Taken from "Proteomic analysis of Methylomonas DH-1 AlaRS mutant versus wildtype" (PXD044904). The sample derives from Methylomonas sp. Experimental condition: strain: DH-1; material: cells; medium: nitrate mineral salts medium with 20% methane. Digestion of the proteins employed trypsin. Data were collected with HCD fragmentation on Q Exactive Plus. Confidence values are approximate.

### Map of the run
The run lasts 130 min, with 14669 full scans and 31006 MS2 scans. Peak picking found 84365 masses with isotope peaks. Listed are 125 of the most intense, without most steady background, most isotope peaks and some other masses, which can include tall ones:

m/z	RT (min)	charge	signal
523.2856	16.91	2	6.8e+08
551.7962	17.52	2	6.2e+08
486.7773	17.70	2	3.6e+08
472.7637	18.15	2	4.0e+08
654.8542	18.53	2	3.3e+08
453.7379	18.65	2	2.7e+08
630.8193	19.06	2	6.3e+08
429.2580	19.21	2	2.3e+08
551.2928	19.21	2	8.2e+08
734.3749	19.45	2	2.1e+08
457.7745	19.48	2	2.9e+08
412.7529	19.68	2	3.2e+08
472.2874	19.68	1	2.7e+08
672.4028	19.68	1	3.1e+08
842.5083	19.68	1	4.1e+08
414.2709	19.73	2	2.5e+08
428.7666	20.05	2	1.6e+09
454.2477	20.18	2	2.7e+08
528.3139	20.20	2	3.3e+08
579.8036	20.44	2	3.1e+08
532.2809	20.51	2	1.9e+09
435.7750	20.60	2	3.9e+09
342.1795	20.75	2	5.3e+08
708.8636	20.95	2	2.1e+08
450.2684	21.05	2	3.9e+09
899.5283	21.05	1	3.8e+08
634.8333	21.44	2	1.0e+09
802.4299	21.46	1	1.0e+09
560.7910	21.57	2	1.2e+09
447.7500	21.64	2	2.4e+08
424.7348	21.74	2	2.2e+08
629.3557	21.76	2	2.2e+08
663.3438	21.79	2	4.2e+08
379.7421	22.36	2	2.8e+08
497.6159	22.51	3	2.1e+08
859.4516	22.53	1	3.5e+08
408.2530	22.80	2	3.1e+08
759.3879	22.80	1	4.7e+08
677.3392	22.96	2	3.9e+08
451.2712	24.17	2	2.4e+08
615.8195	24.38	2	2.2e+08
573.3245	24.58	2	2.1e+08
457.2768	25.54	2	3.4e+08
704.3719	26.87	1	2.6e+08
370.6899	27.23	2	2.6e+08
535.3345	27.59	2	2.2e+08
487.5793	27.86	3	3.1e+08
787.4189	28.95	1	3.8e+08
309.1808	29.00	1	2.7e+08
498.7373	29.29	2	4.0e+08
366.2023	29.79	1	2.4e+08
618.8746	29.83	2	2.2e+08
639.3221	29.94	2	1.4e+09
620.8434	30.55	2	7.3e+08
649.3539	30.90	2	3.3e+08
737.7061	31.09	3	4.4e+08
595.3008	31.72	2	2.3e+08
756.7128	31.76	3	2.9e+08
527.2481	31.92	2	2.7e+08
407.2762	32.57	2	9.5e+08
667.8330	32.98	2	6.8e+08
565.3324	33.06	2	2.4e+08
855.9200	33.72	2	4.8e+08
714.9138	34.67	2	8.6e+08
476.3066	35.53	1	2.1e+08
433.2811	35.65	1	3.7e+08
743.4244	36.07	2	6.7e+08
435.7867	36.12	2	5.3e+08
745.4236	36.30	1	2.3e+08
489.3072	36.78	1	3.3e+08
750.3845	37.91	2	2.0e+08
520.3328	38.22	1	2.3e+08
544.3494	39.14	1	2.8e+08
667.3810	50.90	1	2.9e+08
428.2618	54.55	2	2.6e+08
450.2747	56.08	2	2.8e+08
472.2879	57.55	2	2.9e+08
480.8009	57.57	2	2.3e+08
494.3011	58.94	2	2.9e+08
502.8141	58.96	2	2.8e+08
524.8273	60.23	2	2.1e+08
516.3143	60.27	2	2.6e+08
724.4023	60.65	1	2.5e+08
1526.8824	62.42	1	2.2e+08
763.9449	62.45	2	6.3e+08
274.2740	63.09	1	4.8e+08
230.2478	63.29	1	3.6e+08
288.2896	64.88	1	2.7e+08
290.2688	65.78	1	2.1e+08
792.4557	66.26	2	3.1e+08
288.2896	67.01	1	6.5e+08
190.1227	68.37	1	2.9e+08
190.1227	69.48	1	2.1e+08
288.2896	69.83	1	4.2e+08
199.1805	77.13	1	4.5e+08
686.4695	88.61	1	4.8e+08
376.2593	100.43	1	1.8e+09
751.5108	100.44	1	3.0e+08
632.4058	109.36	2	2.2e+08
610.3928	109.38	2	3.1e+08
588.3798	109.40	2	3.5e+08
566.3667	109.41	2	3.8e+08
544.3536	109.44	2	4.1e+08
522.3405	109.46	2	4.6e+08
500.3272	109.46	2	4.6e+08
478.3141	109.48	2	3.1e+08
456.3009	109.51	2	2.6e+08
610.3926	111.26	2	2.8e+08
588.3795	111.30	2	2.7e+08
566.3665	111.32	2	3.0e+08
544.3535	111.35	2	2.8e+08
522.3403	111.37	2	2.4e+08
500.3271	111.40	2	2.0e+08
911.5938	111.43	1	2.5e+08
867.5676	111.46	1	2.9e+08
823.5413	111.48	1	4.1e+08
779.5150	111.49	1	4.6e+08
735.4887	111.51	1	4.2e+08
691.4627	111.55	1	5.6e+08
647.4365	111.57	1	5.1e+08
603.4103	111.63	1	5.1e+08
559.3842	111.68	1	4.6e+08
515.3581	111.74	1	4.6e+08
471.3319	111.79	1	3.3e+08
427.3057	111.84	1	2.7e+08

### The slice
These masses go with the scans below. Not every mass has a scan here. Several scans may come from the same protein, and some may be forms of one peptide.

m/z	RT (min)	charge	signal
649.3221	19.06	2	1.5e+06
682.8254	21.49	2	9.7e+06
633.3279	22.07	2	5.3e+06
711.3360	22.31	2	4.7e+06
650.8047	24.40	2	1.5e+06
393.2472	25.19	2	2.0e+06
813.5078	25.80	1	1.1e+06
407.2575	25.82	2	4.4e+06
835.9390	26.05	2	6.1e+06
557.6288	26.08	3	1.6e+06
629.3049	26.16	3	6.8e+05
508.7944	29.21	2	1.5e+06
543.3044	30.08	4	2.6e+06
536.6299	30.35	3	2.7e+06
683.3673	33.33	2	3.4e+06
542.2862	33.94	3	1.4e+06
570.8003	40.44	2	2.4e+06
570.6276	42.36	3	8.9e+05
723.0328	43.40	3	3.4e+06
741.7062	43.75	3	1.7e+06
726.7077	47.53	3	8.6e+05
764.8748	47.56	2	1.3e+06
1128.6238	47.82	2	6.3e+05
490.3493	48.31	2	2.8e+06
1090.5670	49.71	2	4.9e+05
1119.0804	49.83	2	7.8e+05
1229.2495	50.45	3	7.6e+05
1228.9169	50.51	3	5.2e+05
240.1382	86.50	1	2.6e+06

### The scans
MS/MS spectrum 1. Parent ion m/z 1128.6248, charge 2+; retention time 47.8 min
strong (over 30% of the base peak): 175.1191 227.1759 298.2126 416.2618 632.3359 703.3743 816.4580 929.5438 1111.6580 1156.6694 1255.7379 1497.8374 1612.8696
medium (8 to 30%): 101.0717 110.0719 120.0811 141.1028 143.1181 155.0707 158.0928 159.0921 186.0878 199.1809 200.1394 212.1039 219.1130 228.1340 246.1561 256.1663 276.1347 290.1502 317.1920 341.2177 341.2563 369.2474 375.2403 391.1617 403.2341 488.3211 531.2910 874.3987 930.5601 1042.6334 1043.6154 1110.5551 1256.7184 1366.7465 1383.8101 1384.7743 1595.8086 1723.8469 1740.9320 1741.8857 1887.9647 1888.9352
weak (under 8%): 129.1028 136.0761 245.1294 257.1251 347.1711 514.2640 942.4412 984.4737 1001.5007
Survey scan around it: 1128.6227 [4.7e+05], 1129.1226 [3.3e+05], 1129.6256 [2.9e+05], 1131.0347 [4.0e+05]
Assignments: 175.12 -> y1 +R, 246.16 -> y2 +A, 317.19 -> y3 +A, 416.26 -> y4 +V, 531.29 -> y5 +D, 632.34 -> y6 +T, 703.37 -> y7 +A, 816.46 -> y8 +I, 929.54 -> y9 +L, 1042.63 -> y10 +L, 1156.67 -> y11 +N, 1255.74 -> y12 +V, 1497.84 -> y14 +NQ, 1612.87 -> y15 +D, 1740.93 -> y16 +Q, 227.18 -> b2 +LL, 298.21 -> b3 +A, 369.25 -> b4 +A, 1001.50 -> b9, 158.09 -> y1-NH3, 514.26 -> y5-NH3, 984.47 -> b9-NH3, 199.18 -> a2, 341.26 -> a4, 200.14 -> int(QV-CO), 219.11 -> int(AF), 228.13 -> int(QV), 256.17 -> int(LAA), 276.13 -> int(FQ), 290.15 -> int(AAF), 341.22 -> int(NLL), 347.17 -> int(AFQ), 391.16 -> int(FQD), 403.23 -> int(LAAF), 101.07 -> immonium Q, 120.08 -> immonium F
Best hit: LLAAFQDNQVNLLIATDVAAR [99%]

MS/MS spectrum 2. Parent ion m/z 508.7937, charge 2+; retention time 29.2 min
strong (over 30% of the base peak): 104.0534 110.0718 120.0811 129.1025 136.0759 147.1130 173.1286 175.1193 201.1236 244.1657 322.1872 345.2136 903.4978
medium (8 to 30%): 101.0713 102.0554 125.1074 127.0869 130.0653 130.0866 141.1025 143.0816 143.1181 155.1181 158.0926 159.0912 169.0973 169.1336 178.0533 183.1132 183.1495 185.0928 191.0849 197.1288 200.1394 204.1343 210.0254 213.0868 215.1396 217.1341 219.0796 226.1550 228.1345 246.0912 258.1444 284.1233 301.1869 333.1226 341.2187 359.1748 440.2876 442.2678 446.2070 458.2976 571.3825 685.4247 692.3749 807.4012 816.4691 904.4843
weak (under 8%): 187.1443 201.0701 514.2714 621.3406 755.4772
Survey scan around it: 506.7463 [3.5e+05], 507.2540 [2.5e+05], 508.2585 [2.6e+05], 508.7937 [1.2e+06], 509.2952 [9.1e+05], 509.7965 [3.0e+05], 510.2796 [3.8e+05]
Assignments: 147.11 -> y1 +K, 244.17 -> y2 +P, 345.21 -> y3 +T, 458.30 -> y4 +L, 571.38 -> y5 +L, 685.42 -> y6 +N, 816.47 -> y7 +M, 903.50 -> y8 +S, 201.12 -> b2 +LS, 446.21 -> b4 +MN, 129.10 -> y1-H2O, 130.09 -> y1-NH3, 226.16 -> y2-H2O, 440.29 -> y4-H2O, 183.11 -> b2-H2O, 173.13 -> a2, 333.12 -> int(SMN), 341.22 -> int(NLL), 359.17 -> int(MNL), 442.27 -> int(NLLT), 104.05 -> immonium M
Best hit: LSMNLLTPK [99%]

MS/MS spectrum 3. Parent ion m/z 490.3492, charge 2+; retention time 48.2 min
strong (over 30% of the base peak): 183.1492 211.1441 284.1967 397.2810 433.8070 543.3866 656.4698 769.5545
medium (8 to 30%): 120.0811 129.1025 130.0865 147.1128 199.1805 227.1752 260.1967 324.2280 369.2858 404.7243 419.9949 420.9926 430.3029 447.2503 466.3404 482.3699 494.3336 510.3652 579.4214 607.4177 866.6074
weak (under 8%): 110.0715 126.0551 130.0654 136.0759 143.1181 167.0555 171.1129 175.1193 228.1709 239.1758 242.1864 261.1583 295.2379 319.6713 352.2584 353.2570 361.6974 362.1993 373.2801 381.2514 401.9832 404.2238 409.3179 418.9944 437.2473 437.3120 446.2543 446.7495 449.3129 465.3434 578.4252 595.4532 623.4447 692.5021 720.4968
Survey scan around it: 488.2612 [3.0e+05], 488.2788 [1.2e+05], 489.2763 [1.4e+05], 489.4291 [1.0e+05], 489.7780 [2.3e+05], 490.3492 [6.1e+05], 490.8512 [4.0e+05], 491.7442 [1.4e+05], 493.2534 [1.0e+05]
Assignments: 147.11 -> y1 +K, 260.20 -> y2 +L, 373.28 -> y3 +L, 430.30 -> y4 +G, 543.39 -> y5 +L, 656.47 -> y6 +L, 769.55 -> y7 +L, 866.61 -> y8 +P, 433.81 -> y8 2+, 211.14 -> b2 +IP, 324.23 -> b3 +L, 437.31 -> b4 +L, 607.42 -> b6 +LG, 720.50 -> b7 +L, 129.10 -> y1-H2O, 130.09 -> y1-NH3, 242.19 -> y2-H2O, 183.15 -> a2, 409.32 -> a4, 579.42 -> a6, 692.50 -> a7, 143.12 -> int(LG-CO), 171.11 -> int(LG), 199.18 -> int(LL-CO), 227.18 -> int(LL), 284.20 -> int(LLG), 397.28 -> int(LLLG), 494.33 -> int(PLLLG)
Best hit: IPLLLGLLK [99%]

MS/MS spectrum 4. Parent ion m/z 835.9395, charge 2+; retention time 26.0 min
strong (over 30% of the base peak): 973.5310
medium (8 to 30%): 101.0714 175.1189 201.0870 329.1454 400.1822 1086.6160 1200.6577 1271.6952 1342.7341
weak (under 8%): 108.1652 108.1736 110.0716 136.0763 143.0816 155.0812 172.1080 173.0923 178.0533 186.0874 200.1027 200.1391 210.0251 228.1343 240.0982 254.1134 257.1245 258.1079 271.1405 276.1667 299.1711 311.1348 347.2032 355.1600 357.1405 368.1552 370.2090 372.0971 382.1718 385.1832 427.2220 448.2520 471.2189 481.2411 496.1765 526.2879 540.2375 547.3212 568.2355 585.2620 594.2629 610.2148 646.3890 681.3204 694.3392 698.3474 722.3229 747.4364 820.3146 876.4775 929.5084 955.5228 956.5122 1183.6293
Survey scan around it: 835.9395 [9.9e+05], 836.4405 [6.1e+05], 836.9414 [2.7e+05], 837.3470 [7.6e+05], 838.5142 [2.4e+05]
Assignments: 175.12 -> y1 +R, 276.17 -> y2 +T, 347.20 -> y3 +A, 448.25 -> y4 +T, 547.32 -> y5 +V, 646.39 -> y6 +V, 747.44 -> y7 +T, 876.48 -> y8 +E, 973.53 -> y9 +P, 1086.62 -> y10 +L, 1200.66 -> y11 +N, 1271.70 -> y12 +A, 1342.73 -> y13 +A, 201.09 -> b2 +AE, 329.15 -> b3 +Q, 400.18 -> b4 +A, 471.22 -> b5 +A, 585.26 -> b6 +N, 698.35 -> b7 +L, 955.52 -> y9-H2O, 956.51 -> y9-NH3, 1183.63 -> y11-NH3, 311.13 -> b3-H2O, 382.17 -> b4-H2O, 568.24 -> b6-NH3, 681.32 -> b7-NH3, 173.09 -> a2, 143.08 -> int(AA), 172.11 -> int(QA-CO), 186.09 -> int(AN), 200.10 -> int(QA), 200.14 -> int(NL-CO), 228.13 -> int(NL), 240.10 -> int(EQ-H2O), 257.12 -> int(AAN), 258.11 -> int(EQ), 271.14 -> int(QAA), 299.17 -> int(ANL), 370.21 -> int(AANL), 385.18 -> int(QAAN), 427.22 -> int(PETV), 526.29 -> int(PETVV), 101.07 -> immonium Q
Best hit: AEQAANLPETVVTATR [99%]

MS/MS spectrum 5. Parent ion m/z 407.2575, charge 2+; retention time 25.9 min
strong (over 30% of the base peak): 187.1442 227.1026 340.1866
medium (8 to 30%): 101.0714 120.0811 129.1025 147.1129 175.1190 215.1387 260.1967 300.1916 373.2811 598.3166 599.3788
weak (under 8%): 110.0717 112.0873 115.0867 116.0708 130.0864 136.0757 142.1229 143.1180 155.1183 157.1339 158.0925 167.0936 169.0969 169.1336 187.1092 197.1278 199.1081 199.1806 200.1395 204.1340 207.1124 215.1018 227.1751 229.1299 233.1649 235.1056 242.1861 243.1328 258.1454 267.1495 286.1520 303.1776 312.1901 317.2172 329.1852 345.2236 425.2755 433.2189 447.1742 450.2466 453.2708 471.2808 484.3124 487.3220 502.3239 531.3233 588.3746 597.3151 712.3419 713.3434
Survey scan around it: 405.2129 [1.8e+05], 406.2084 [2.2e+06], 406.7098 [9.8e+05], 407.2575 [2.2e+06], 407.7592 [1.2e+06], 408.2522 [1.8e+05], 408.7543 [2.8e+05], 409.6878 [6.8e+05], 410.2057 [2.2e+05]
Assignments: 147.11 -> y1 +K, 260.20 -> y2 +L, 373.28 -> y3 +L, 502.32 -> y4 +E, 599.38 -> y5 +P, 300.19 -> y5 2+, 215.14 -> b2 +TL, 312.19 -> b3 +P, 129.10 -> y1-H2O, 130.09 -> y1-NH3, 242.19 -> y2-H2O, 484.31 -> y4-H2O, 197.13 -> b2-H2O, 187.14 -> a2, 199.11 -> int(PE-CO), 199.18 -> int(LL-CO), 227.10 -> int(PE), 227.18 -> int(LL), 243.13 -> int(EL), 340.19 -> int(LPE), 453.27 -> int(LPEL)
Best hit: TLPELLK [90%]
Probably co-isolated: VDFFGAR, charge 2, m/z 406.21; its peaks: 175.12 -> y1, 215.10 -> b2, 303.18 -> y3, 450.25 -> y4, 597.32 -> y5, 712.34 -> y6

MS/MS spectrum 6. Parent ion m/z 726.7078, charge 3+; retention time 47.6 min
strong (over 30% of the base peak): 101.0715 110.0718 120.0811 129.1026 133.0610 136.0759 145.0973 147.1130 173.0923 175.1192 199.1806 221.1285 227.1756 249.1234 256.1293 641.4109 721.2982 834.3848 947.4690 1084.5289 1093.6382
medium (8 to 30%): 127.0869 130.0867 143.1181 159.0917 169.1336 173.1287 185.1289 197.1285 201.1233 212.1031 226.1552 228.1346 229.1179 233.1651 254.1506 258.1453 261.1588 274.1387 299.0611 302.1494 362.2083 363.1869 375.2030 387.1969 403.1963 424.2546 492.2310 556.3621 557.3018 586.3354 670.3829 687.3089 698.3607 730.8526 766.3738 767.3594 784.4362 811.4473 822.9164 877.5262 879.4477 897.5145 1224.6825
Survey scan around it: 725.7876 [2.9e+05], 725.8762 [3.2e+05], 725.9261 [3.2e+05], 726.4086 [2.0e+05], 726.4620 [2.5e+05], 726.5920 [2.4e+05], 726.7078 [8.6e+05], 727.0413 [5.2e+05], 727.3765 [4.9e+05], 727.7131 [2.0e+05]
Assignments: 147.11 -> y1 +K, 363.19 -> y3 +SE, 492.23 -> y4 +E, 721.30 -> y6 +ND, 834.38 -> y7 +I, 947.47 -> y8 +L, 1084.53 -> y9 +H, 730.85 -> y12 2+ +TFQ, 766.37 -> y13 2+ +A, 822.92 -> y14 2+ +L, 173.09 -> b2 +TA, 274.14 -> b3 +T, 129.10 -> y1-H2O, 130.09 -> y1-NH3, 258.15 -> y2-H2O, 256.13 -> b3-H2O, 403.20 -> b4-H2O, 145.10 -> a2, 185.13 -> int(LA), 199.18 -> int(LL-CO), 221.13 -> int(TF-CO), 227.18 -> int(LL), 228.13 -> int(IN), 233.17 -> int(FL-CO), 249.12 -> int(TF), 261.16 -> int(FL), 362.21 -> int(TFL), 101.07 -> immonium Q, 110.07 -> immonium H, 120.08 -> immonium F
Best hit: TATFLLATFQHLINDESEK [99%]

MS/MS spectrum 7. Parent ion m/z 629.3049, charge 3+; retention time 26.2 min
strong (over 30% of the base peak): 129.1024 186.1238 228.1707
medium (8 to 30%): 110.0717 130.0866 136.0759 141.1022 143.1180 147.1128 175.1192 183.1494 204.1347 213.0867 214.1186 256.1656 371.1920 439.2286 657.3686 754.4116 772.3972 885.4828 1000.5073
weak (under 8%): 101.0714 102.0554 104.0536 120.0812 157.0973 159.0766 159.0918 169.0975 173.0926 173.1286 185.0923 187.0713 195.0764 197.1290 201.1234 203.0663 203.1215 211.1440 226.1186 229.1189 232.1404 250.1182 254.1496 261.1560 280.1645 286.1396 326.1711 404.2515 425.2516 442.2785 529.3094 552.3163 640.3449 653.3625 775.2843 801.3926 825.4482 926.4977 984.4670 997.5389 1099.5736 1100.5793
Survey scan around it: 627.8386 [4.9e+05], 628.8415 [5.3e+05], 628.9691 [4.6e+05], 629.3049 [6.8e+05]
Assignments: 175.12 -> y1 +R, 439.23 -> y3 +YT, 552.32 -> y4 +I, 653.36 -> y5 +T, 754.41 -> y6 +T, 825.45 -> y7 +A, 926.50 -> y8 +T, 997.54 -> y9 +A, 203.07 -> b2 +SD, 775.28 -> b7, 101.07 -> immonium Q, 102.06 -> immonium E, 136.08 -> immonium Y
Best hit: SDSNQNELATATTIYTR at M+1 [90%]

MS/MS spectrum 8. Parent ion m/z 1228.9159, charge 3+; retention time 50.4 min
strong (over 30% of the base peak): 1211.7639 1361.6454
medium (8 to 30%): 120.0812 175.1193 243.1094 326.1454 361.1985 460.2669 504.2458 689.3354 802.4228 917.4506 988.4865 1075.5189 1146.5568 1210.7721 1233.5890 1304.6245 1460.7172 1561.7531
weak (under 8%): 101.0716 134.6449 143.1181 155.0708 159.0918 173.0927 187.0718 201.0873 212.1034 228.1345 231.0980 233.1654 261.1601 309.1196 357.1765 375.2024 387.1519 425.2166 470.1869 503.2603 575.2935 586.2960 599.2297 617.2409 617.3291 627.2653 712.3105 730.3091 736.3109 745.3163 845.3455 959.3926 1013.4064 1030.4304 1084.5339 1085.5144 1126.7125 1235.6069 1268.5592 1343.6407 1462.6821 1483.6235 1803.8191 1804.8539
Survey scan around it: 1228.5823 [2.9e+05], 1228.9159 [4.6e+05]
Assignments: 175.12 -> y1 +R, 361.20 -> y2 +W, 460.27 -> y3 +V, 575.29 -> y4 +D, 689.34 -> y5 +N, 802.42 -> y6 +L, 917.45 -> y7 +D, 988.49 -> y8 +A, 1075.52 -> y9 +S, 1146.56 -> y10 +A, 1233.59 -> y11 +S, 1304.62 -> y12 +A, 1361.65 -> y13 +G, 1460.72 -> y14 +V, 1561.75 -> y15 +T, 201.09 -> b2 +AE, 387.15 -> b4 +GE, 617.24 -> b6 +TE, 845.35 -> b8 +ID, 959.39 -> b9 +N, 1030.43 -> b10 +A, 1343.64 -> y13-H2O, 470.19 -> b5-H2O, 599.23 -> b6-H2O, 712.31 -> b7-H2O, 1013.41 -> b10-NH3, 173.09 -> a2, 187.07 -> int(EG), 228.13 -> int(IN), 231.10 -> int(ET), 233.17 -> int(LF-CO), 243.11 -> int(NQ), 261.16 -> int(LF), 375.20 -> int(FIN), 503.26 -> int(FINQ), 101.07 -> immonium Q, 120.08 -> immonium F, 159.09 -> immonium W
Best hit: AEGETEIDNATSSTTLFINQTVGASASADLNDVWR at M+1 [85%]; AEGETEIDNATSSTTLFIN[Deamidated]QTVGASASADLNDVWR [10%]

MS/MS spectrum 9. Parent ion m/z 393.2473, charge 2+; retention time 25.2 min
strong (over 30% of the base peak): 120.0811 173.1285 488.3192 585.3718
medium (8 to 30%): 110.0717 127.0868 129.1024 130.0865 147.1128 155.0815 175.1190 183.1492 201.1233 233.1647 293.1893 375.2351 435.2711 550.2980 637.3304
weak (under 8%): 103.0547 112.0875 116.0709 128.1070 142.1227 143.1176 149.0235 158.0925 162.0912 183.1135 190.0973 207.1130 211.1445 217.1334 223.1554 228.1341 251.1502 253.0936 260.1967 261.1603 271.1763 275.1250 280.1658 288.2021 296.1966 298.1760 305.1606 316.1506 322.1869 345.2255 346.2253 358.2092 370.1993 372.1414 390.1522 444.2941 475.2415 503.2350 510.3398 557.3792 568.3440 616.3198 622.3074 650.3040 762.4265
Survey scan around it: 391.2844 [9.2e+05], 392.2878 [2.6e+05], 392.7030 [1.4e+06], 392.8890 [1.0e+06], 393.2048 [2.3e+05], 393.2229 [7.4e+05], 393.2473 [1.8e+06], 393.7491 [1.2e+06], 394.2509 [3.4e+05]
Assignments: 175.12 -> y1 +R, 288.20 -> y2 +L, 375.24 -> y3 +S, 488.32 -> y4 +L, 585.37 -> y5 +P, 293.19 -> y5 2+, 201.12 -> b2 +SL, 298.18 -> b3 +P, 158.09 -> y1-NH3, 271.18 -> y2-NH3, 358.21 -> y3-NH3, 568.34 -> y5-NH3, 183.11 -> b2-H2O, 280.17 -> b3-H2O, 173.13 -> a2, 112.09 -> immonium R-NH3
Best hit: SLPLSLR [99%]

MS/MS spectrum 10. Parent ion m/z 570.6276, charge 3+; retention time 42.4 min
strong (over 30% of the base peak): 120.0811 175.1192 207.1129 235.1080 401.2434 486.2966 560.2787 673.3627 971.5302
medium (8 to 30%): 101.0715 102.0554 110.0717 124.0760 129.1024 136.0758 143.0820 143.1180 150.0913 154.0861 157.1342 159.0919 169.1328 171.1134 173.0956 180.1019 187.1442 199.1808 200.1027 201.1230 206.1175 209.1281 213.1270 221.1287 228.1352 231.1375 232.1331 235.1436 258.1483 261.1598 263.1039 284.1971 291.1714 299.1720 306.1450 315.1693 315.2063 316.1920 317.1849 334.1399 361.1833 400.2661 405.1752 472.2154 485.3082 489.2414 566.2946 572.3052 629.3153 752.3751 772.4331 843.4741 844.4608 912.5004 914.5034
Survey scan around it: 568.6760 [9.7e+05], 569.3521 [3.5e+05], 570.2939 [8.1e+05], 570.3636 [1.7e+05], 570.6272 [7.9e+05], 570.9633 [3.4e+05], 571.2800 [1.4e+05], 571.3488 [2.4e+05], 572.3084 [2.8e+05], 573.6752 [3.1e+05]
Assignments: 175.12 -> y1 +R, 361.18 -> y3 +GE, 489.24 -> y4 +Q, 560.28 -> y5 +A, 673.36 -> y6 +L, 772.43 -> y7 +V, 843.47 -> y8 +A, 914.50 -> y9 +A, 971.53 -> y10 +G, 235.11 -> b2 +SF, 306.15 -> b3 +A, 472.22 -> y4-NH3, 207.11 -> a2, 143.08 -> int(AA), 143.12 -> int(AV-CO), 171.11 -> int(AV), 200.10 -> int(AQ), 228.14 -> int(VGA), 263.10 -> int(FD), 284.20 -> int(AVL), 299.17 -> int(VGAA), 334.14 -> int(AFD), 405.18 -> int(AAFD), 101.07 -> immonium Q, 102.06 -> immonium E, 120.08 -> immonium F
Best hit: SFAAFDVGAAVLAQGER at M+1 [99%]

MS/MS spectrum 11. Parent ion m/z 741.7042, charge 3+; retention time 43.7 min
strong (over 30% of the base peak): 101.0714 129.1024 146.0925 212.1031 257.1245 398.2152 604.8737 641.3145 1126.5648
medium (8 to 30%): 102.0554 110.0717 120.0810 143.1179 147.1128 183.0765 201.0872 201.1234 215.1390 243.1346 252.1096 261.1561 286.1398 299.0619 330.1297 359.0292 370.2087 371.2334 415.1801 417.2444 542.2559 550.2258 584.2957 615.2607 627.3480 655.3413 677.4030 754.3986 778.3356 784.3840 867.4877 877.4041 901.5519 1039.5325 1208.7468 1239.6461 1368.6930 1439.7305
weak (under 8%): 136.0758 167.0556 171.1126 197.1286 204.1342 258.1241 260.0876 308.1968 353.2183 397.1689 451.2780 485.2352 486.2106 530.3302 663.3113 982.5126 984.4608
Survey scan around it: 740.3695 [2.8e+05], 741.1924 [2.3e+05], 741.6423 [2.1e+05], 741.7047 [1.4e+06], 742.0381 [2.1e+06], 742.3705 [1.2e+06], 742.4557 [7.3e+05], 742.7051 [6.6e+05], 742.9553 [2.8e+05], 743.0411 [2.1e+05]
Assignments: 147.11 -> y1 +K, 261.16 -> y2 +N, 398.22 -> y3 +H, 584.30 -> y4 +W, 641.31 -> y5 +G, 754.40 -> y6 +L, 867.49 -> y7 +L, 982.51 -> y8 +D, 1039.53 -> y9 +G, 1126.56 -> y10 +S, 1239.65 -> y11 +I, 1368.69 -> y12 +E, 1439.73 -> y13 +A, 257.12 -> b2 +[Carbamidomethyl]-AQ, 370.21 -> b3 +I, 485.24 -> b4 +D, 542.26 -> b5 +G, 655.34 -> b6 +I, 784.38 -> b7 +E, 984.46 -> b9 +AE, 129.10 -> y1-H2O, 101.07 -> a1, 627.35 -> a6, 143.12 -> int(GI-CO), 171.11 -> int(GI), 183.08 -> int(EA-H2O), 201.09 -> int(EA), 201.12 -> int(IS), 215.14 -> int(IE-CO), 243.13 -> int(IE), 252.11 -> int(HN), 260.09 -> int(SGD), 286.14 -> int(IDG), 330.13 -> int(EAE), 415.18 -> int(DGIE), 102.06 -> immonium E, 110.07 -> immonium H
Best hit: [Carbamidomethyl]-AQIDGIEAEISGDLLGWHNK [75%]; anything else [25%]

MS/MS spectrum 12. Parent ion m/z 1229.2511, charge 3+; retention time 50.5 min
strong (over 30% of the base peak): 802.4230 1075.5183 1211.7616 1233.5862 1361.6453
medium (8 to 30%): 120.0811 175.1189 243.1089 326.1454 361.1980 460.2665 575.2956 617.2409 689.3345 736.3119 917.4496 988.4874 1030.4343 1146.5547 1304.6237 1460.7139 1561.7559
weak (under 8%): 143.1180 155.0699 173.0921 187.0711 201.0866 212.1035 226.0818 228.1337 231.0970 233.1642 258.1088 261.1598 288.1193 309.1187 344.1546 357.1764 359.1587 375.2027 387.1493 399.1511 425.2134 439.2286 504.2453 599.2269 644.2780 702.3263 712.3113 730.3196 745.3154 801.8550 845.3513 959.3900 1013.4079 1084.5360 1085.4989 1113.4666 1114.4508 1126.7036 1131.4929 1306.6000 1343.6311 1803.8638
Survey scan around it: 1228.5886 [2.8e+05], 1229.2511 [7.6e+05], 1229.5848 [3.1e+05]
Assignments: 175.12 -> y1 +R, 361.20 -> y2 +W, 460.27 -> y3 +V, 575.30 -> y4 +D, 689.33 -> y5 +N, 802.42 -> y6 +L, 917.45 -> y7 +D, 988.49 -> y8 +A, 1075.52 -> y9 +S, 1146.55 -> y10 +A, 1233.59 -> y11 +S, 1304.62 -> y12 +A, 1361.65 -> y13 +G, 1460.71 -> y14 +V, 1561.76 -> y15 +T, 1803.86 -> y17 +NQ, 201.09 -> b2 +AE, 258.11 -> b3 +G, 387.15 -> b4 +E, 617.24 -> b6 +TE, 730.32 -> b7 +I, 845.35 -> b8 +D, 959.39 -> b9 +N, 1030.43 -> b10 +A, 1343.63 -> y13-H2O, 599.23 -> b6-H2O, 712.31 -> b7-H2O, 1013.41 -> b10-NH3, 1113.47 -> b11-H2O, 1114.45 -> b11-NH3, 173.09 -> a2, 359.16 -> a4, 702.33 -> a7, 187.07 -> int(EG), 228.13 -> int(IN), 231.10 -> int(ET), 233.16 -> int(LF-CO), 243.11 -> int(NQ), 261.16 -> int(LF), 288.12 -> int(GET), 326.15 -> int(NQT-H2O), 344.15 -> int(NQT), 375.20 -> int(FIN), 120.08 -> immonium F
Best hit: AEGETEIDNATSSTTLFINQTVGASASADLNDVWR at M+2 [99%]

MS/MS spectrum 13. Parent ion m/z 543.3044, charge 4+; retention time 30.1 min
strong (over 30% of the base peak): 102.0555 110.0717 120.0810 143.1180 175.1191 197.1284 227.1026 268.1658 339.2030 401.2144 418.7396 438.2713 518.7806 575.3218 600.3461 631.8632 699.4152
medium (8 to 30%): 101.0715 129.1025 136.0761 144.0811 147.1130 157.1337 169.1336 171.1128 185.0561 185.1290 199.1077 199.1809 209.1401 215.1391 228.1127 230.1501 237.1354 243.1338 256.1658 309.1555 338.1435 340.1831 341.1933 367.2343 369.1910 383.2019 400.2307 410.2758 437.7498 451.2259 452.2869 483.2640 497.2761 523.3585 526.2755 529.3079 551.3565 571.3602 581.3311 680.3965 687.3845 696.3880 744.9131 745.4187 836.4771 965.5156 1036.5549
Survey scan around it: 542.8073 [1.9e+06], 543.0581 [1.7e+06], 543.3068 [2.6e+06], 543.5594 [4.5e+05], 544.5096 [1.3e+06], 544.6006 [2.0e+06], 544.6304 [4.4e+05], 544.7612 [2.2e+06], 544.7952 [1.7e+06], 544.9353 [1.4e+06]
Assignments: 175.12 -> y1 +R, 401.21 -> y3 +PE, 529.31 -> y4 +K, 600.35 -> y5 +A, 699.42 -> y6 +V, 836.48 -> y7 +H, 418.74 -> y7 2+, 965.52 -> y8 +E, 483.26 -> y8 2+, 1036.55 -> y9 +A, 518.78 -> y9 2+, 575.32 -> y10 2+ +L, 631.86 -> y11 2+ +L, 696.39 -> y12 2+ +E, 744.91 -> y13 2+ +P, 197.13 -> b2 +VP, 367.23 -> b4 +VA, 438.27 -> b5 +A, 551.36 -> b6 +I, 680.40 -> b7 +E, 383.20 -> y3-H2O, 687.38 -> y12-H2O 2+, 169.13 -> a2, 410.28 -> a5, 523.36 -> a6, 143.12 -> int(VA-CO), 157.13 -> int(AI-CO), 171.11 -> int(VA), 185.13 -> int(AI), 199.11 -> int(EP-CO), 209.14 -> int(HV-CO), 215.14 -> int(IE-CO), 227.10 -> int(EP), 237.14 -> int(HV), 243.13 -> int(IE), 256.17 -> int(AAI), 268.17 -> int(PVA), 338.14 -> int(AEH), 339.20 -> int(PVAA), 452.29 -> int(PVAAI), 581.33 -> int(PVAAIE), 102.06 -> immonium E, 110.07 -> immonium H, 745.42 -> y13 2+ isotope
Best hit: VPVAAIEPELLAEHVAKPER at M+2 [90%]

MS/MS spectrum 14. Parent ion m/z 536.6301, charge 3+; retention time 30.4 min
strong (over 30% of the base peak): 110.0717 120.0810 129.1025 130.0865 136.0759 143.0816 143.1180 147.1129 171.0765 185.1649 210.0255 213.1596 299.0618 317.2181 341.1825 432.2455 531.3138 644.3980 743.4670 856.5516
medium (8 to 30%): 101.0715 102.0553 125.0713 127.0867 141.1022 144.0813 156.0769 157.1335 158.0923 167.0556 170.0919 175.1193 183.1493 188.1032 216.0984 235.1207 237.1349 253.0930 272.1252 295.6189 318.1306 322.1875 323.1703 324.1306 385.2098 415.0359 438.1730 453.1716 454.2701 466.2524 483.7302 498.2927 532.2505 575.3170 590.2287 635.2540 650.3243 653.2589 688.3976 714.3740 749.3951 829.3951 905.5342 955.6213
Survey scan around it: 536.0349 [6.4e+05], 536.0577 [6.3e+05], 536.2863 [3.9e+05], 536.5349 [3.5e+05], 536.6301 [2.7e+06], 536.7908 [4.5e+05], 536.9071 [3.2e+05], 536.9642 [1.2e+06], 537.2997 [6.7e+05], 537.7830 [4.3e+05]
Assignments: 147.11 -> y1 +K, 317.22 -> y3 +GI, 432.25 -> y4 +D, 531.31 -> y5 +V, 644.40 -> y6 +L, 743.47 -> y7 +V, 856.55 -> y8 +L, 955.62 -> y9 +V, 216.10 -> b2 +[Carbamidomethyl]-GT, 653.26 -> b6, 129.10 -> y1-H2O, 130.09 -> y1-NH3, 635.25 -> b6-H2O, 318.13 -> b6-H2O 2+, 188.10 -> a2, 272.13 -> int(VDG), 324.13 -> int(ADH), 385.21 -> int(LVDG), 438.17 -> int(NADH), 110.07 -> immonium H
Best hit: [Carbamidomethyl]-GTNADHVLVLVDGIK [70%]; anything else [30%]

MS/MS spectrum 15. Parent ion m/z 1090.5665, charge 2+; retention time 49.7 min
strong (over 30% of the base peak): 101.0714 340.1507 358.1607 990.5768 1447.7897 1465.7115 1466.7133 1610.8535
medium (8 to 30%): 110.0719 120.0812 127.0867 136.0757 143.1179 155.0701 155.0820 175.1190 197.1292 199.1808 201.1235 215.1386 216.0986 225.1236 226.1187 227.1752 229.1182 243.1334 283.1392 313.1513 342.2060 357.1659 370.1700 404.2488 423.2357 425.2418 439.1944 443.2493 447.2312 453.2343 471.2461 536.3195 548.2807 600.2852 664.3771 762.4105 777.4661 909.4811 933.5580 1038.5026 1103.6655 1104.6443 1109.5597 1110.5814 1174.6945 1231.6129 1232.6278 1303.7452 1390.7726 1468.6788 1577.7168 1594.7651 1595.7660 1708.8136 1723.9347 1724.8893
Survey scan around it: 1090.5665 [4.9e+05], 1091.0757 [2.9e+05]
Assignments: 175.12 -> y1 +R, 423.24 -> y3 +FT, 536.32 -> y4 +I, 664.38 -> y5 +Q, 777.47 -> y6 +I, 933.56 -> y8 +GV, 990.58 -> y9 +G, 1103.67 -> y10 +I, 1174.69 -> y11 +A, 1303.75 -> y12 +E, 1390.77 -> y13 +S, 1447.79 -> y14 +G, 1610.85 -> y15 +Y, 1723.93 -> y16 +L, 155.08 -> b2 +GP, 283.14 -> b3 +Q, 370.17 -> b4 +S, 439.19 -> b5-H2O, 127.09 -> a2, 313.15 -> int(PQS), 101.07 -> immonium Q, 120.08 -> immonium F, 136.08 -> immonium Y
Best hit: GPQSSLYGSEAIGGVIQIFTR [99%]

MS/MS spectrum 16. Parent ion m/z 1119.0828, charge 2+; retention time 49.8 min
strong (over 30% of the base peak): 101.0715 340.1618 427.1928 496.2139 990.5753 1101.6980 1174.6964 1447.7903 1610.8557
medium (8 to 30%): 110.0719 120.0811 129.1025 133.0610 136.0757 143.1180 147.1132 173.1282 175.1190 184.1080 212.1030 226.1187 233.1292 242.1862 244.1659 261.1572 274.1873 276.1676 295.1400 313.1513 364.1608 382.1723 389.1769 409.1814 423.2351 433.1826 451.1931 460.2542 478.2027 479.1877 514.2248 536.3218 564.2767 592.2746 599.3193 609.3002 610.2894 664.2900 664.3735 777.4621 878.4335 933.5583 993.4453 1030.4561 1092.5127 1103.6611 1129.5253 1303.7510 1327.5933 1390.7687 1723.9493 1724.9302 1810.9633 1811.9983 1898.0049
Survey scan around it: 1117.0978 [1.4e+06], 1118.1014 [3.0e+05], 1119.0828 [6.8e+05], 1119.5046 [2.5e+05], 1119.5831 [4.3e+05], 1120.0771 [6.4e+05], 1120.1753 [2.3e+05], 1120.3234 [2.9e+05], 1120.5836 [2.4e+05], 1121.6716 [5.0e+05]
Against scan 15, the neutral mass is about 57.03 Da heavier. Recurring here: scan 15's y9, y10, y11, y12, y13, y14, y15 and y16. Shifted by that mass: scan 15's b4 to 427.19.
Assignments: 175.12 -> y1 +R, 276.17 -> y2 +T, 423.24 -> y3 +F, 536.32 -> y4 +I, 664.37 -> y5 +Q, 777.46 -> y6 +I, 933.56 -> y8 +GV, 990.58 -> y9 +G, 1103.66 -> y10 +I, 1174.70 -> y11 +A, 1303.75 -> y12 +E, 1390.77 -> y13 +S, 1447.79 -> y14 +G, 1610.86 -> y15 +Y, 1723.95 -> y16 +L, 1810.96 -> y17 +S, 1898.00 -> y18 +S, 212.10 -> b2 +[Carbamidomethyl]-GP, 340.16 -> b3 +Q, 427.19 -> b4 +S, 514.22 -> b5 +S, 409.18 -> b4-H2O, 496.21 -> b5-H2O, 609.30 -> b6-H2O, 610.29 -> b6-NH3, 184.11 -> a2, 226.12 -> int(PQ), 295.14 -> int(PQS-H2O), 313.15 -> int(PQS), 101.07 -> immonium Q, 120.08 -> immonium F, 136.08 -> immonium Y
Best hit: [Carbamidomethyl]-GPQSSLYGSEAIGGVIQIFTR [70%]; anything else [30%]

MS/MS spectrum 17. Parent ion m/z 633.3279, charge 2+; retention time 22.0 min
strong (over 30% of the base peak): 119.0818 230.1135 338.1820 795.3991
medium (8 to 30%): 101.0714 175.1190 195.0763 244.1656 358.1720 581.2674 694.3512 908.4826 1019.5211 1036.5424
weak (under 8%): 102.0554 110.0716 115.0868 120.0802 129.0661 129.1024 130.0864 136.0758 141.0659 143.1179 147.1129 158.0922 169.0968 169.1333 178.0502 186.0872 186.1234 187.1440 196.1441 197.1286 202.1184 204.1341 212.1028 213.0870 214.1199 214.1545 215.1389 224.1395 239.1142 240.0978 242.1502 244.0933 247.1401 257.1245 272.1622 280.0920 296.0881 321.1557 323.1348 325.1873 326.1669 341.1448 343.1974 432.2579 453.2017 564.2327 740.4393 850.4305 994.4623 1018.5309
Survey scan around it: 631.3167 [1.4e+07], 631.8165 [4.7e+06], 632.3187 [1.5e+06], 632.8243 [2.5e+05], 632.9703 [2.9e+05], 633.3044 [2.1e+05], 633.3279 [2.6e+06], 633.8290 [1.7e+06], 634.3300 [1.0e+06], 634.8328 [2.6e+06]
Assignments: 175.12 -> y1 +R, 338.18 -> y2 +Y, 581.27 -> y5 +GAD, 694.35 -> y6 +L, 795.40 -> y7 +T, 908.48 -> y8 +L, 1036.54 -> y9 +Q, 230.11 -> b2 +TQ, 358.17 -> b3 +Q, 158.09 -> y1-NH3, 321.16 -> y2-NH3, 1018.53 -> y9-H2O, 1019.52 -> y9-NH3, 212.10 -> b2-H2O, 213.09 -> b2-NH3, 341.14 -> b3-NH3, 202.12 -> a2, 129.07 -> int(GA), 187.14 -> int(LT-CO), 197.13 -> int(LT-H2O), 214.15 -> int(QL-CO), 215.14 -> int(LT), 242.15 -> int(QL), 244.09 -> int(GAD), 257.12 -> int(QQ), 272.16 -> int(TLG), 325.19 -> int(QLT-H2O), 343.20 -> int(QLT), 101.07 -> immonium Q, 136.08 -> immonium Y
Best hit: TQQLTLGADYR [99%]

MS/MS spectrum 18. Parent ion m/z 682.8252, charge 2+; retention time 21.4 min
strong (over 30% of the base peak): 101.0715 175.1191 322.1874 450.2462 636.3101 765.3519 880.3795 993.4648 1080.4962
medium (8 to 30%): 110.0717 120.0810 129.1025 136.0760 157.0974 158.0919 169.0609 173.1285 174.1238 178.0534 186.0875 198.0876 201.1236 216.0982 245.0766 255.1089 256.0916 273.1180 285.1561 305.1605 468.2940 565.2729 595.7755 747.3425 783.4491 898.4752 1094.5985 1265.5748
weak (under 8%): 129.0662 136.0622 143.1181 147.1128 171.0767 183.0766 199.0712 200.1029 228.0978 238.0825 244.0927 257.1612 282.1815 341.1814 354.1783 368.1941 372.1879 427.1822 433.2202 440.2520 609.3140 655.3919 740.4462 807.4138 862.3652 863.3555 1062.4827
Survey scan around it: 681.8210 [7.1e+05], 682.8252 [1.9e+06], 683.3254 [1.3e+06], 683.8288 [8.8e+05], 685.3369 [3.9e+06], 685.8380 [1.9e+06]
Assignments: 175.12 -> y1 +R, 322.19 -> y2 +F, 450.25 -> y3 +Q, 565.27 -> y4 +D, 636.31 -> y5 +A, 765.35 -> y6 +E, 880.38 -> y7 +D, 993.46 -> y8 +L, 1080.50 -> y9 +S, 1265.57 -> y11 +GQ, 157.10 -> b2 +VG, 285.16 -> b3 +Q, 372.19 -> b4 +S, 158.09 -> y1-NH3, 305.16 -> y2-NH3, 433.22 -> y3-NH3, 747.34 -> y6-H2O, 862.37 -> y7-H2O, 863.36 -> y7-NH3, 1062.48 -> y9-H2O, 595.78 -> y10-H2O 2+, 354.18 -> b4-H2O, 129.10 -> a2, 257.16 -> a3, 173.13 -> int(SL-CO), 186.09 -> int(GQ), 198.09 -> int(QS-H2O), 201.12 -> int(SL), 216.10 -> int(QS), 244.09 -> int(DQ), 245.08 -> int(DE), 255.11 -> int(GQS-H2O), 273.12 -> int(GQS), 101.07 -> immonium Q, 120.08 -> immonium F
Best hit: VGQSLDEADQFR [99%]

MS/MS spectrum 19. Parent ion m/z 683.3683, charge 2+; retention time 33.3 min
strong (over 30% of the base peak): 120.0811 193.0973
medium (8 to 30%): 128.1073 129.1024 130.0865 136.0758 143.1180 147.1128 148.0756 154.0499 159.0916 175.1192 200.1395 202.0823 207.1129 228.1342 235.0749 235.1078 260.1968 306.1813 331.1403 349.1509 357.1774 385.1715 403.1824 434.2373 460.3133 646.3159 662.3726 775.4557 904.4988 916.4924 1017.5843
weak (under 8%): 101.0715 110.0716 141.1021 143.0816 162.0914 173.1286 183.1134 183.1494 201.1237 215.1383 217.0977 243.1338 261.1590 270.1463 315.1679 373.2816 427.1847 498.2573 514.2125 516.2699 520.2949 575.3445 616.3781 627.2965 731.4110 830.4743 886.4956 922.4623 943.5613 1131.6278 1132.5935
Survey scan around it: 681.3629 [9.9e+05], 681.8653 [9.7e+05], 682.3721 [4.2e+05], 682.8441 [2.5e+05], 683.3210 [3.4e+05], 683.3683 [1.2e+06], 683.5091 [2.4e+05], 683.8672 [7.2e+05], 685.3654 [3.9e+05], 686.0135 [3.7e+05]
Assignments: 147.11 -> y1 +K, 260.20 -> y2 +I, 373.28 -> y3 +I, 460.31 -> y4 +S, 575.34 -> y5 +D, 662.37 -> y6 +S, 775.46 -> y7 +L, 904.50 -> y8 +E, 1017.58 -> y9 +L, 1131.63 -> y10 +N, 235.11 -> b2 +FS, 349.15 -> b3 +N, 129.10 -> y1-H2O, 130.09 -> y1-NH3, 886.50 -> y8-H2O, 217.10 -> b2-H2O, 331.14 -> b3-H2O, 207.11 -> a2, 173.13 -> int(LS-CO), 183.11 -> int(LS-H2O), 200.14 -> int(NL-CO), 201.12 -> int(LS), 202.08 -> int(SN), 215.14 -> int(LE-CO), 228.13 -> int(NL), 243.13 -> int(LE), 315.17 -> int(SNL), 357.18 -> int(NLE), 403.18 -> int(LSDS), 120.08 -> immonium F
Best hit: FSNLELSDSIIK [99%]

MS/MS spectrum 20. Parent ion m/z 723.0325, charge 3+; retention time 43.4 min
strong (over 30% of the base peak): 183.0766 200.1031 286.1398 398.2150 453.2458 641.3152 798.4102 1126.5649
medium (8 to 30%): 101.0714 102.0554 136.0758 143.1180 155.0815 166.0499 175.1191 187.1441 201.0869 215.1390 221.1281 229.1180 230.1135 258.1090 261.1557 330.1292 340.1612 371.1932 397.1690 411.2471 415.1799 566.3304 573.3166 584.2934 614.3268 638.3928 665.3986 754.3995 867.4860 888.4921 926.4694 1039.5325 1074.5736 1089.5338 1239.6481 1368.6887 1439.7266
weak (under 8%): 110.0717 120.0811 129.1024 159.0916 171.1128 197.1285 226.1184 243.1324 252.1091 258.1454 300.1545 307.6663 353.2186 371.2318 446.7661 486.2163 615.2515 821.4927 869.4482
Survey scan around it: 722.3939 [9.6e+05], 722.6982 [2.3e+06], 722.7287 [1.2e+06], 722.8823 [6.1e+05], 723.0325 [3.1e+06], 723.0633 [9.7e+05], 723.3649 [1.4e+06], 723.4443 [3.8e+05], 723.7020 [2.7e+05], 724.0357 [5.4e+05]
Assignments: 261.16 -> y2 +NK, 398.22 -> y3 +H, 584.29 -> y4 +W, 641.32 -> y5 +G, 754.40 -> y6 +L, 867.49 -> y7 +L, 1039.53 -> y9 +GD, 1126.56 -> y10 +S, 1239.65 -> y11 +I, 1368.69 -> y12 +E, 1439.73 -> y13 +A, 200.10 -> b2 +AQ, 129.10 -> y1-H2O, 183.08 -> b2-NH3, 143.12 -> int(GI-CO), 171.11 -> int(GI), 201.09 -> int(EA), 215.14 -> int(IE-CO), 229.12 -> int(ID), 243.13 -> int(IE), 252.11 -> int(HN), 258.15 -> int(ISG), 286.14 -> int(IDG), 300.15 -> int(GIE), 330.13 -> int(EAE), 371.19 -> int(GIEA), 415.18 -> int(DGIE), 101.07 -> immonium Q, 102.06 -> immonium E, 110.07 -> immonium H, 159.09 -> immonium W
Best hit: AQIDGIEAEISGDLLGWHNK at M+1 [99%]

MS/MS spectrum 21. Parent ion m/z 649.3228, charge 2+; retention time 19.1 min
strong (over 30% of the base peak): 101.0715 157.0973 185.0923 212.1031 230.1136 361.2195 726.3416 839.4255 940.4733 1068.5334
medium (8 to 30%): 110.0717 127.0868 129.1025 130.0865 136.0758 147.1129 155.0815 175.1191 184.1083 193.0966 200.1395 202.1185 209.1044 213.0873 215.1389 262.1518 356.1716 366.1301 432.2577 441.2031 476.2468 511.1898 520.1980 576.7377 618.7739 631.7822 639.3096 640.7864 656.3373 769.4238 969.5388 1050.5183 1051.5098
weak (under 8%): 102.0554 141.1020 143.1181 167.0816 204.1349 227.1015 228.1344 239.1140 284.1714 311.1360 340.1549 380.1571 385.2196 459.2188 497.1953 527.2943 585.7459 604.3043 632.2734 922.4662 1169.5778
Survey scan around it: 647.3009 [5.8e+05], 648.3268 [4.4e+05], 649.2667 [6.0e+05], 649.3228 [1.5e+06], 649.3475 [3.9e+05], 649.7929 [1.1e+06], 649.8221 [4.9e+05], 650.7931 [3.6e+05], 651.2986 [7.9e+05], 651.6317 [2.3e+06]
Assignments: 175.12 -> y1 +R, 262.15 -> y2 +S, 361.22 -> y3 +V, 476.25 -> y4 +D, 639.31 -> y5 +Y, 726.34 -> y6 +S, 839.43 -> y7 +L, 940.47 -> y8 +T, 1068.53 -> y9 +Q, 1169.58 -> y10 +T, 230.11 -> b2 +[Carbamidomethyl]-AT, 459.22 -> b4 +QT, 922.47 -> y8-H2O, 1050.52 -> y9-H2O, 1051.51 -> y9-NH3, 212.10 -> b2-H2O, 101.07 -> a1, 202.12 -> a2, 215.14 -> int(TL), 366.13 -> int(SYD), 136.08 -> immonium Y
Best hit: [Carbamidomethyl]-ATQTLSYDVSR [90%]

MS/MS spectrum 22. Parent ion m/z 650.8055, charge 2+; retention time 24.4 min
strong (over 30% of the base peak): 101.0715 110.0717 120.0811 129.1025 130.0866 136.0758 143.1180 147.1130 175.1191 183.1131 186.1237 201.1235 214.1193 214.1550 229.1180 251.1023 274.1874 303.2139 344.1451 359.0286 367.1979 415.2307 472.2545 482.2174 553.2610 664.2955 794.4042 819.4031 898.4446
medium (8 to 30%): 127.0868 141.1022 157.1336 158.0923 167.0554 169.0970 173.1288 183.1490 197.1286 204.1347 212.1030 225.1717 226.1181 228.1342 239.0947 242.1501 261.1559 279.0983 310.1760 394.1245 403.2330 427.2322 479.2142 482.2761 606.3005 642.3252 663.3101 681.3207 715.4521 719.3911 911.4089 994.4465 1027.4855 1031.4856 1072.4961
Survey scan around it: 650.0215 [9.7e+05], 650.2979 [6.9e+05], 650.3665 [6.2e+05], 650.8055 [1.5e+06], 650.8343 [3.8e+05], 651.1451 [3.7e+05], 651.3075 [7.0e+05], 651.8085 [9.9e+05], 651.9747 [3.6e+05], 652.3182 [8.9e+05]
Assignments: 147.11 -> y1 +K, 310.18 -> y2 +Y, 367.20 -> y3 +G, 553.26 -> y5 +AN[Deamidated], 681.32 -> y6 +Q, 794.40 -> y7 +L, 1072.50 -> y9 +DY, 229.12 -> b2 +LD, 344.15 -> b3 +D, 129.10 -> y1-H2O, 130.09 -> y1-NH3, 664.30 -> y6-NH3, 201.12 -> a2, 394.12 -> int(DDY), 101.07 -> immonium Q, 136.08 -> immonium Y
Best hit: LDDYLQAN[Deamidated]GYK [99%]

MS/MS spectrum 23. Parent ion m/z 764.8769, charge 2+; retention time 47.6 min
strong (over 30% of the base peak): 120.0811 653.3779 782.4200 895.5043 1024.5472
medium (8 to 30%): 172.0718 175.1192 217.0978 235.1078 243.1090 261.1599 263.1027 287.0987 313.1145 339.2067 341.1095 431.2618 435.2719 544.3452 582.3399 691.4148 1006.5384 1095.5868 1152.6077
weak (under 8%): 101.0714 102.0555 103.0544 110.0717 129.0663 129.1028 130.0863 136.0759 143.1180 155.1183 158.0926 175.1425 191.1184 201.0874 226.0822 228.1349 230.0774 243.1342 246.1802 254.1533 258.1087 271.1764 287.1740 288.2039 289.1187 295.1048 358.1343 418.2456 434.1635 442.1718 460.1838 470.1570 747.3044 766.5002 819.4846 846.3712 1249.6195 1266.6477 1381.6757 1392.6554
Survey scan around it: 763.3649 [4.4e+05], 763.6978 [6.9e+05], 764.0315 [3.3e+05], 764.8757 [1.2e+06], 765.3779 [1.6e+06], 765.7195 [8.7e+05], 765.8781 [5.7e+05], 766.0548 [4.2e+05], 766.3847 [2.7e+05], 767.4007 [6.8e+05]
Assignments: 175.12 -> y1 +R, 288.20 -> y2 +L, 435.27 -> y3 +F, 582.34 -> y4 +F, 653.38 -> y5 +A, 782.42 -> y6 +E, 895.50 -> y7 +L, 1024.55 -> y8 +E, 1095.59 -> y9 +A, 1152.61 -> y10 +G, 1266.65 -> y11 +N, 1381.68 -> y12 +D, 263.10 -> b2 +FD, 434.16 -> b4 +NG, 158.09 -> y1-NH3, 271.18 -> y2-NH3, 418.25 -> y3-NH3, 1006.54 -> y8-H2O, 1249.62 -> y11-NH3, 235.11 -> a2, 101.07 -> int(GA-CO), 129.07 -> int(GA), 172.07 -> int(NG), 201.09 -> int(AE), 230.08 -> int(DN), 243.11 -> int(NGA), 243.13 -> int(EL), 258.11 -> int(GAE), 261.16 -> int(FL), 287.10 -> int(DNG), 358.13 -> int(DNGA), 102.06 -> immonium E, 120.08 -> immonium F
Best hit: FDNGAELEAFFLR [99%]

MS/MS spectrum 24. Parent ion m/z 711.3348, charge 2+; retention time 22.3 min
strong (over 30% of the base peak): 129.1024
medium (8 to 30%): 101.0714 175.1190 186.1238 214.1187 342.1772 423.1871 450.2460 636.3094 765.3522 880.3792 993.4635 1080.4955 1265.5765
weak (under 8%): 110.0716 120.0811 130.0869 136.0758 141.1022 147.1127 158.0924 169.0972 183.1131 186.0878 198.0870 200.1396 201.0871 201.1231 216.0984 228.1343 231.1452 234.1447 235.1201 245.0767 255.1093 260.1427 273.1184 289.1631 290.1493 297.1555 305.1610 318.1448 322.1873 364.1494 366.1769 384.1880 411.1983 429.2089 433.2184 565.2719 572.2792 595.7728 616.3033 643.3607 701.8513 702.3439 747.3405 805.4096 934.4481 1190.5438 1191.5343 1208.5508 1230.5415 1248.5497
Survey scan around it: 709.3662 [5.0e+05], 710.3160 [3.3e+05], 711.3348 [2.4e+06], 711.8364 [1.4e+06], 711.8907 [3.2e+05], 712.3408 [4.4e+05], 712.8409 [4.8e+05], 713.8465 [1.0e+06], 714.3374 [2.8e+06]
Compared with scan 18, the neutral mass is about 57.02 Da heavier. Recurring here: scan 18's y3, y4, y5, y6, y7, y8, y9 and y11. Shifted by that mass: scan 18's b2 to 214.12, b3 to 342.18, b4 to 429.21.
Assignments: 175.12 -> y1 +R, 322.19 -> y2 +F, 450.25 -> y3 +Q, 565.27 -> y4 +D, 636.31 -> y5 +A, 765.35 -> y6 +E, 880.38 -> y7 +D, 993.46 -> y8 +L, 1080.50 -> y9 +S, 1208.55 -> y10 +Q, 1265.58 -> y11 +G, 214.12 -> b2 +[Carbamidomethyl]-VG, 342.18 -> b3 +Q, 429.21 -> b4 +S, 158.09 -> y1-NH3, 305.16 -> y2-NH3, 433.22 -> y3-NH3, 747.34 -> y6-H2O, 1190.54 -> y10-H2O, 1191.53 -> y10-NH3, 595.77 -> y10-H2O 2+, 1248.55 -> y11-NH3, 411.20 -> b4-H2O, 129.10 -> a1, 186.12 -> a2, 183.11 -> int(SL-H2O), 186.09 -> int(GQ), 198.09 -> int(QS-H2O), 201.09 -> int(EA), 201.12 -> int(SL), 216.10 -> int(QS), 245.08 -> int(DE), 255.11 -> int(GQS-H2O), 273.12 -> int(GQS), 101.07 -> immonium Q, 120.08 -> immonium F
Best hit: [Carbamidomethyl]-VGQSLDEADQFR [85%]; anything else [15%]

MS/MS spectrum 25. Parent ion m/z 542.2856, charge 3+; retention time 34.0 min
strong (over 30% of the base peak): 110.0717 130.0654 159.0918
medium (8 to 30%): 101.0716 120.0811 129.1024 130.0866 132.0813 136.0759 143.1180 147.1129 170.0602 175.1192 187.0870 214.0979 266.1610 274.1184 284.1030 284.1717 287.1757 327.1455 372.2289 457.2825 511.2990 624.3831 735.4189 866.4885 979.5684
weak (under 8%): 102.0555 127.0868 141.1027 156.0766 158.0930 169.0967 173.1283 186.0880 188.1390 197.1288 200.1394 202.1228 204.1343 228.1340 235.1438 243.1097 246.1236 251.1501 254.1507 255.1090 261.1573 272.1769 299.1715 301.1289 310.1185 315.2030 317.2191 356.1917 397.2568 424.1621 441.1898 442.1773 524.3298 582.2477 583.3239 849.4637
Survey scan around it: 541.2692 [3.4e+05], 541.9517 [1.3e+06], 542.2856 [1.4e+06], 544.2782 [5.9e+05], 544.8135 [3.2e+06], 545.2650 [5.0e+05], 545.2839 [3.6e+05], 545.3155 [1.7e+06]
Assignments: 147.11 -> y1 +K, 284.17 -> y2 +H, 397.26 -> y3 +L, 511.30 -> y4 +N, 624.38 -> y5 +L, 866.49 -> y7 +NQ, 979.57 -> y8 +L, 583.32 -> y9 2+ +W, 301.13 -> b2 +WN, 129.10 -> y1-H2O, 130.09 -> y1-NH3, 266.16 -> y2-H2O, 735.42 -> y6-NH3, 849.46 -> y7-NH3, 284.10 -> b2-NH3, 441.19 -> b4-H2O, 442.18 -> b4-NH3, 356.19 -> int(LNQ), 101.07 -> immonium Q, 110.07 -> immonium H, 159.09 -> immonium W
Best hit: WNASWLNQLNLHK at M+1 [99%]

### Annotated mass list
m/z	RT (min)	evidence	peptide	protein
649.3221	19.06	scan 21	[Carbamidomethyl]-ATQTLSYDVSR	TonB-dependent receptor (A0A291IE22)
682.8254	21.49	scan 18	VGQSLDEADQFR	TonB-dependent receptor (A0A291IE22)
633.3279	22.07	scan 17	TQQLTLGADYR	TonB-dependent receptor (A0A291IE22)
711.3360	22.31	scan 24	[Carbamidomethyl]-VGQSLDEADQFR	TonB-dependent receptor (A0A291IE22)
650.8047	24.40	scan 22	LDDYLQAN[Deamidated]GYK	rhlB
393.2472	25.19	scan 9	SLPLSLR	rhlB
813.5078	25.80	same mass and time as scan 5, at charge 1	TLPELLK	TonB-dependent receptor (A0A291IE22)
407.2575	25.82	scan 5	TLPELLK	TonB-dependent receptor (A0A291IE22)
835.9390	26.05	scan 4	AEQAANLPETVVTATR	TonB-dependent receptor (A0A291IE22)
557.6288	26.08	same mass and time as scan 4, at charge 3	AEQAANLPETVVTATR	TonB-dependent receptor (A0A291IE22)
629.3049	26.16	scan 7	SDSNQNELATATTIYTR at M+1	TonB-dependent receptor (A0A291IE22)
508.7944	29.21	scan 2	LSMNLLTPK	TonB-dependent receptor (A0A291IE22)
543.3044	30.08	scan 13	VPVAAIEPELLAEHVAKPER at M+2	rhlB
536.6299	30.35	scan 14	[Carbamidomethyl]-GTNADHVLVLVDGIK (uncertain)	TonB-dependent receptor (A0A291IE22), if the peptide is right
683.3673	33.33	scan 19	FSNLELSDSIIK	rhlB
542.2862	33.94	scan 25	WNASWLNQLNLHK at M+1	TonB-dependent receptor (A0A291IE22)
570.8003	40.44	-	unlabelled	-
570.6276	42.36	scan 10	SFAAFDVGAAVLAQGER at M+1	TonB-dependent receptor (A0A291IE22)
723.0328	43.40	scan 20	AQIDGIEAEISGDLLGWHNK at M+1	TonB-dependent receptor (A0A291IE22)
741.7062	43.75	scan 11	[Carbamidomethyl]-AQIDGIEAEISGDLLGWHNK (uncertain)	TonB-dependent receptor (A0A291IE22), if the peptide is right
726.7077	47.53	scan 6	TATFLLATFQHLINDESEK	rhlB
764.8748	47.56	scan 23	FDNGAELEAFFLR	TonB-dependent receptor (A0A291IE22)
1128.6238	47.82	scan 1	LLAAFQDNQVNLLIATDVAAR	rhlB
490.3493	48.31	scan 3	IPLLLGLLK	rhlB
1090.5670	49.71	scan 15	GPQSSLYGSEAIGGVIQIFTR	TonB-dependent receptor (A0A291IE22)
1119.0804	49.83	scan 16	[Carbamidomethyl]-GPQSSLYGSEAIGGVIQIFTR (uncertain)	TonB-dependent receptor (A0A291IE22), if the peptide is right
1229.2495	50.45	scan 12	AEGETEIDNATSSTTLFINQTVGASASADLNDVWR at M+2	TonB-dependent receptor (A0A291IE22)
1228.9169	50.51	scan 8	AEGETEIDNATSSTTLFINQTVGASASADLNDVWR at M+1	TonB-dependent receptor (A0A291IE22)
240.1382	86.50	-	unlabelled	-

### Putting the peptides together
- Scans 1, 3, 6, 9, 13, 19 and 22: 7 peptides of ATP-dependent RNA helicase RhlB (rhlB, A0A177ND85, Methylomonas koyamae). These scans cover residues 11-22, 39-45, 60-78, 241-249, 269-279, 295-315 and 376-395 of its 443 residues.
- Scans 2, 4, 5, 7, 8, 10, 12, 15, 17, 18, 20, 21, 23, 24 and 25: 13 peptides of TonB-dependent receptor (A1356_09625, A0A291IE22, Methylomonas koyamae). These scans cover residues 23-55, 65-71, 135-155, 236-283, 288-299, 313-336, 477-505 and 517-544 of its 607 residues. Scans 11, 14 and 16 may belong here too.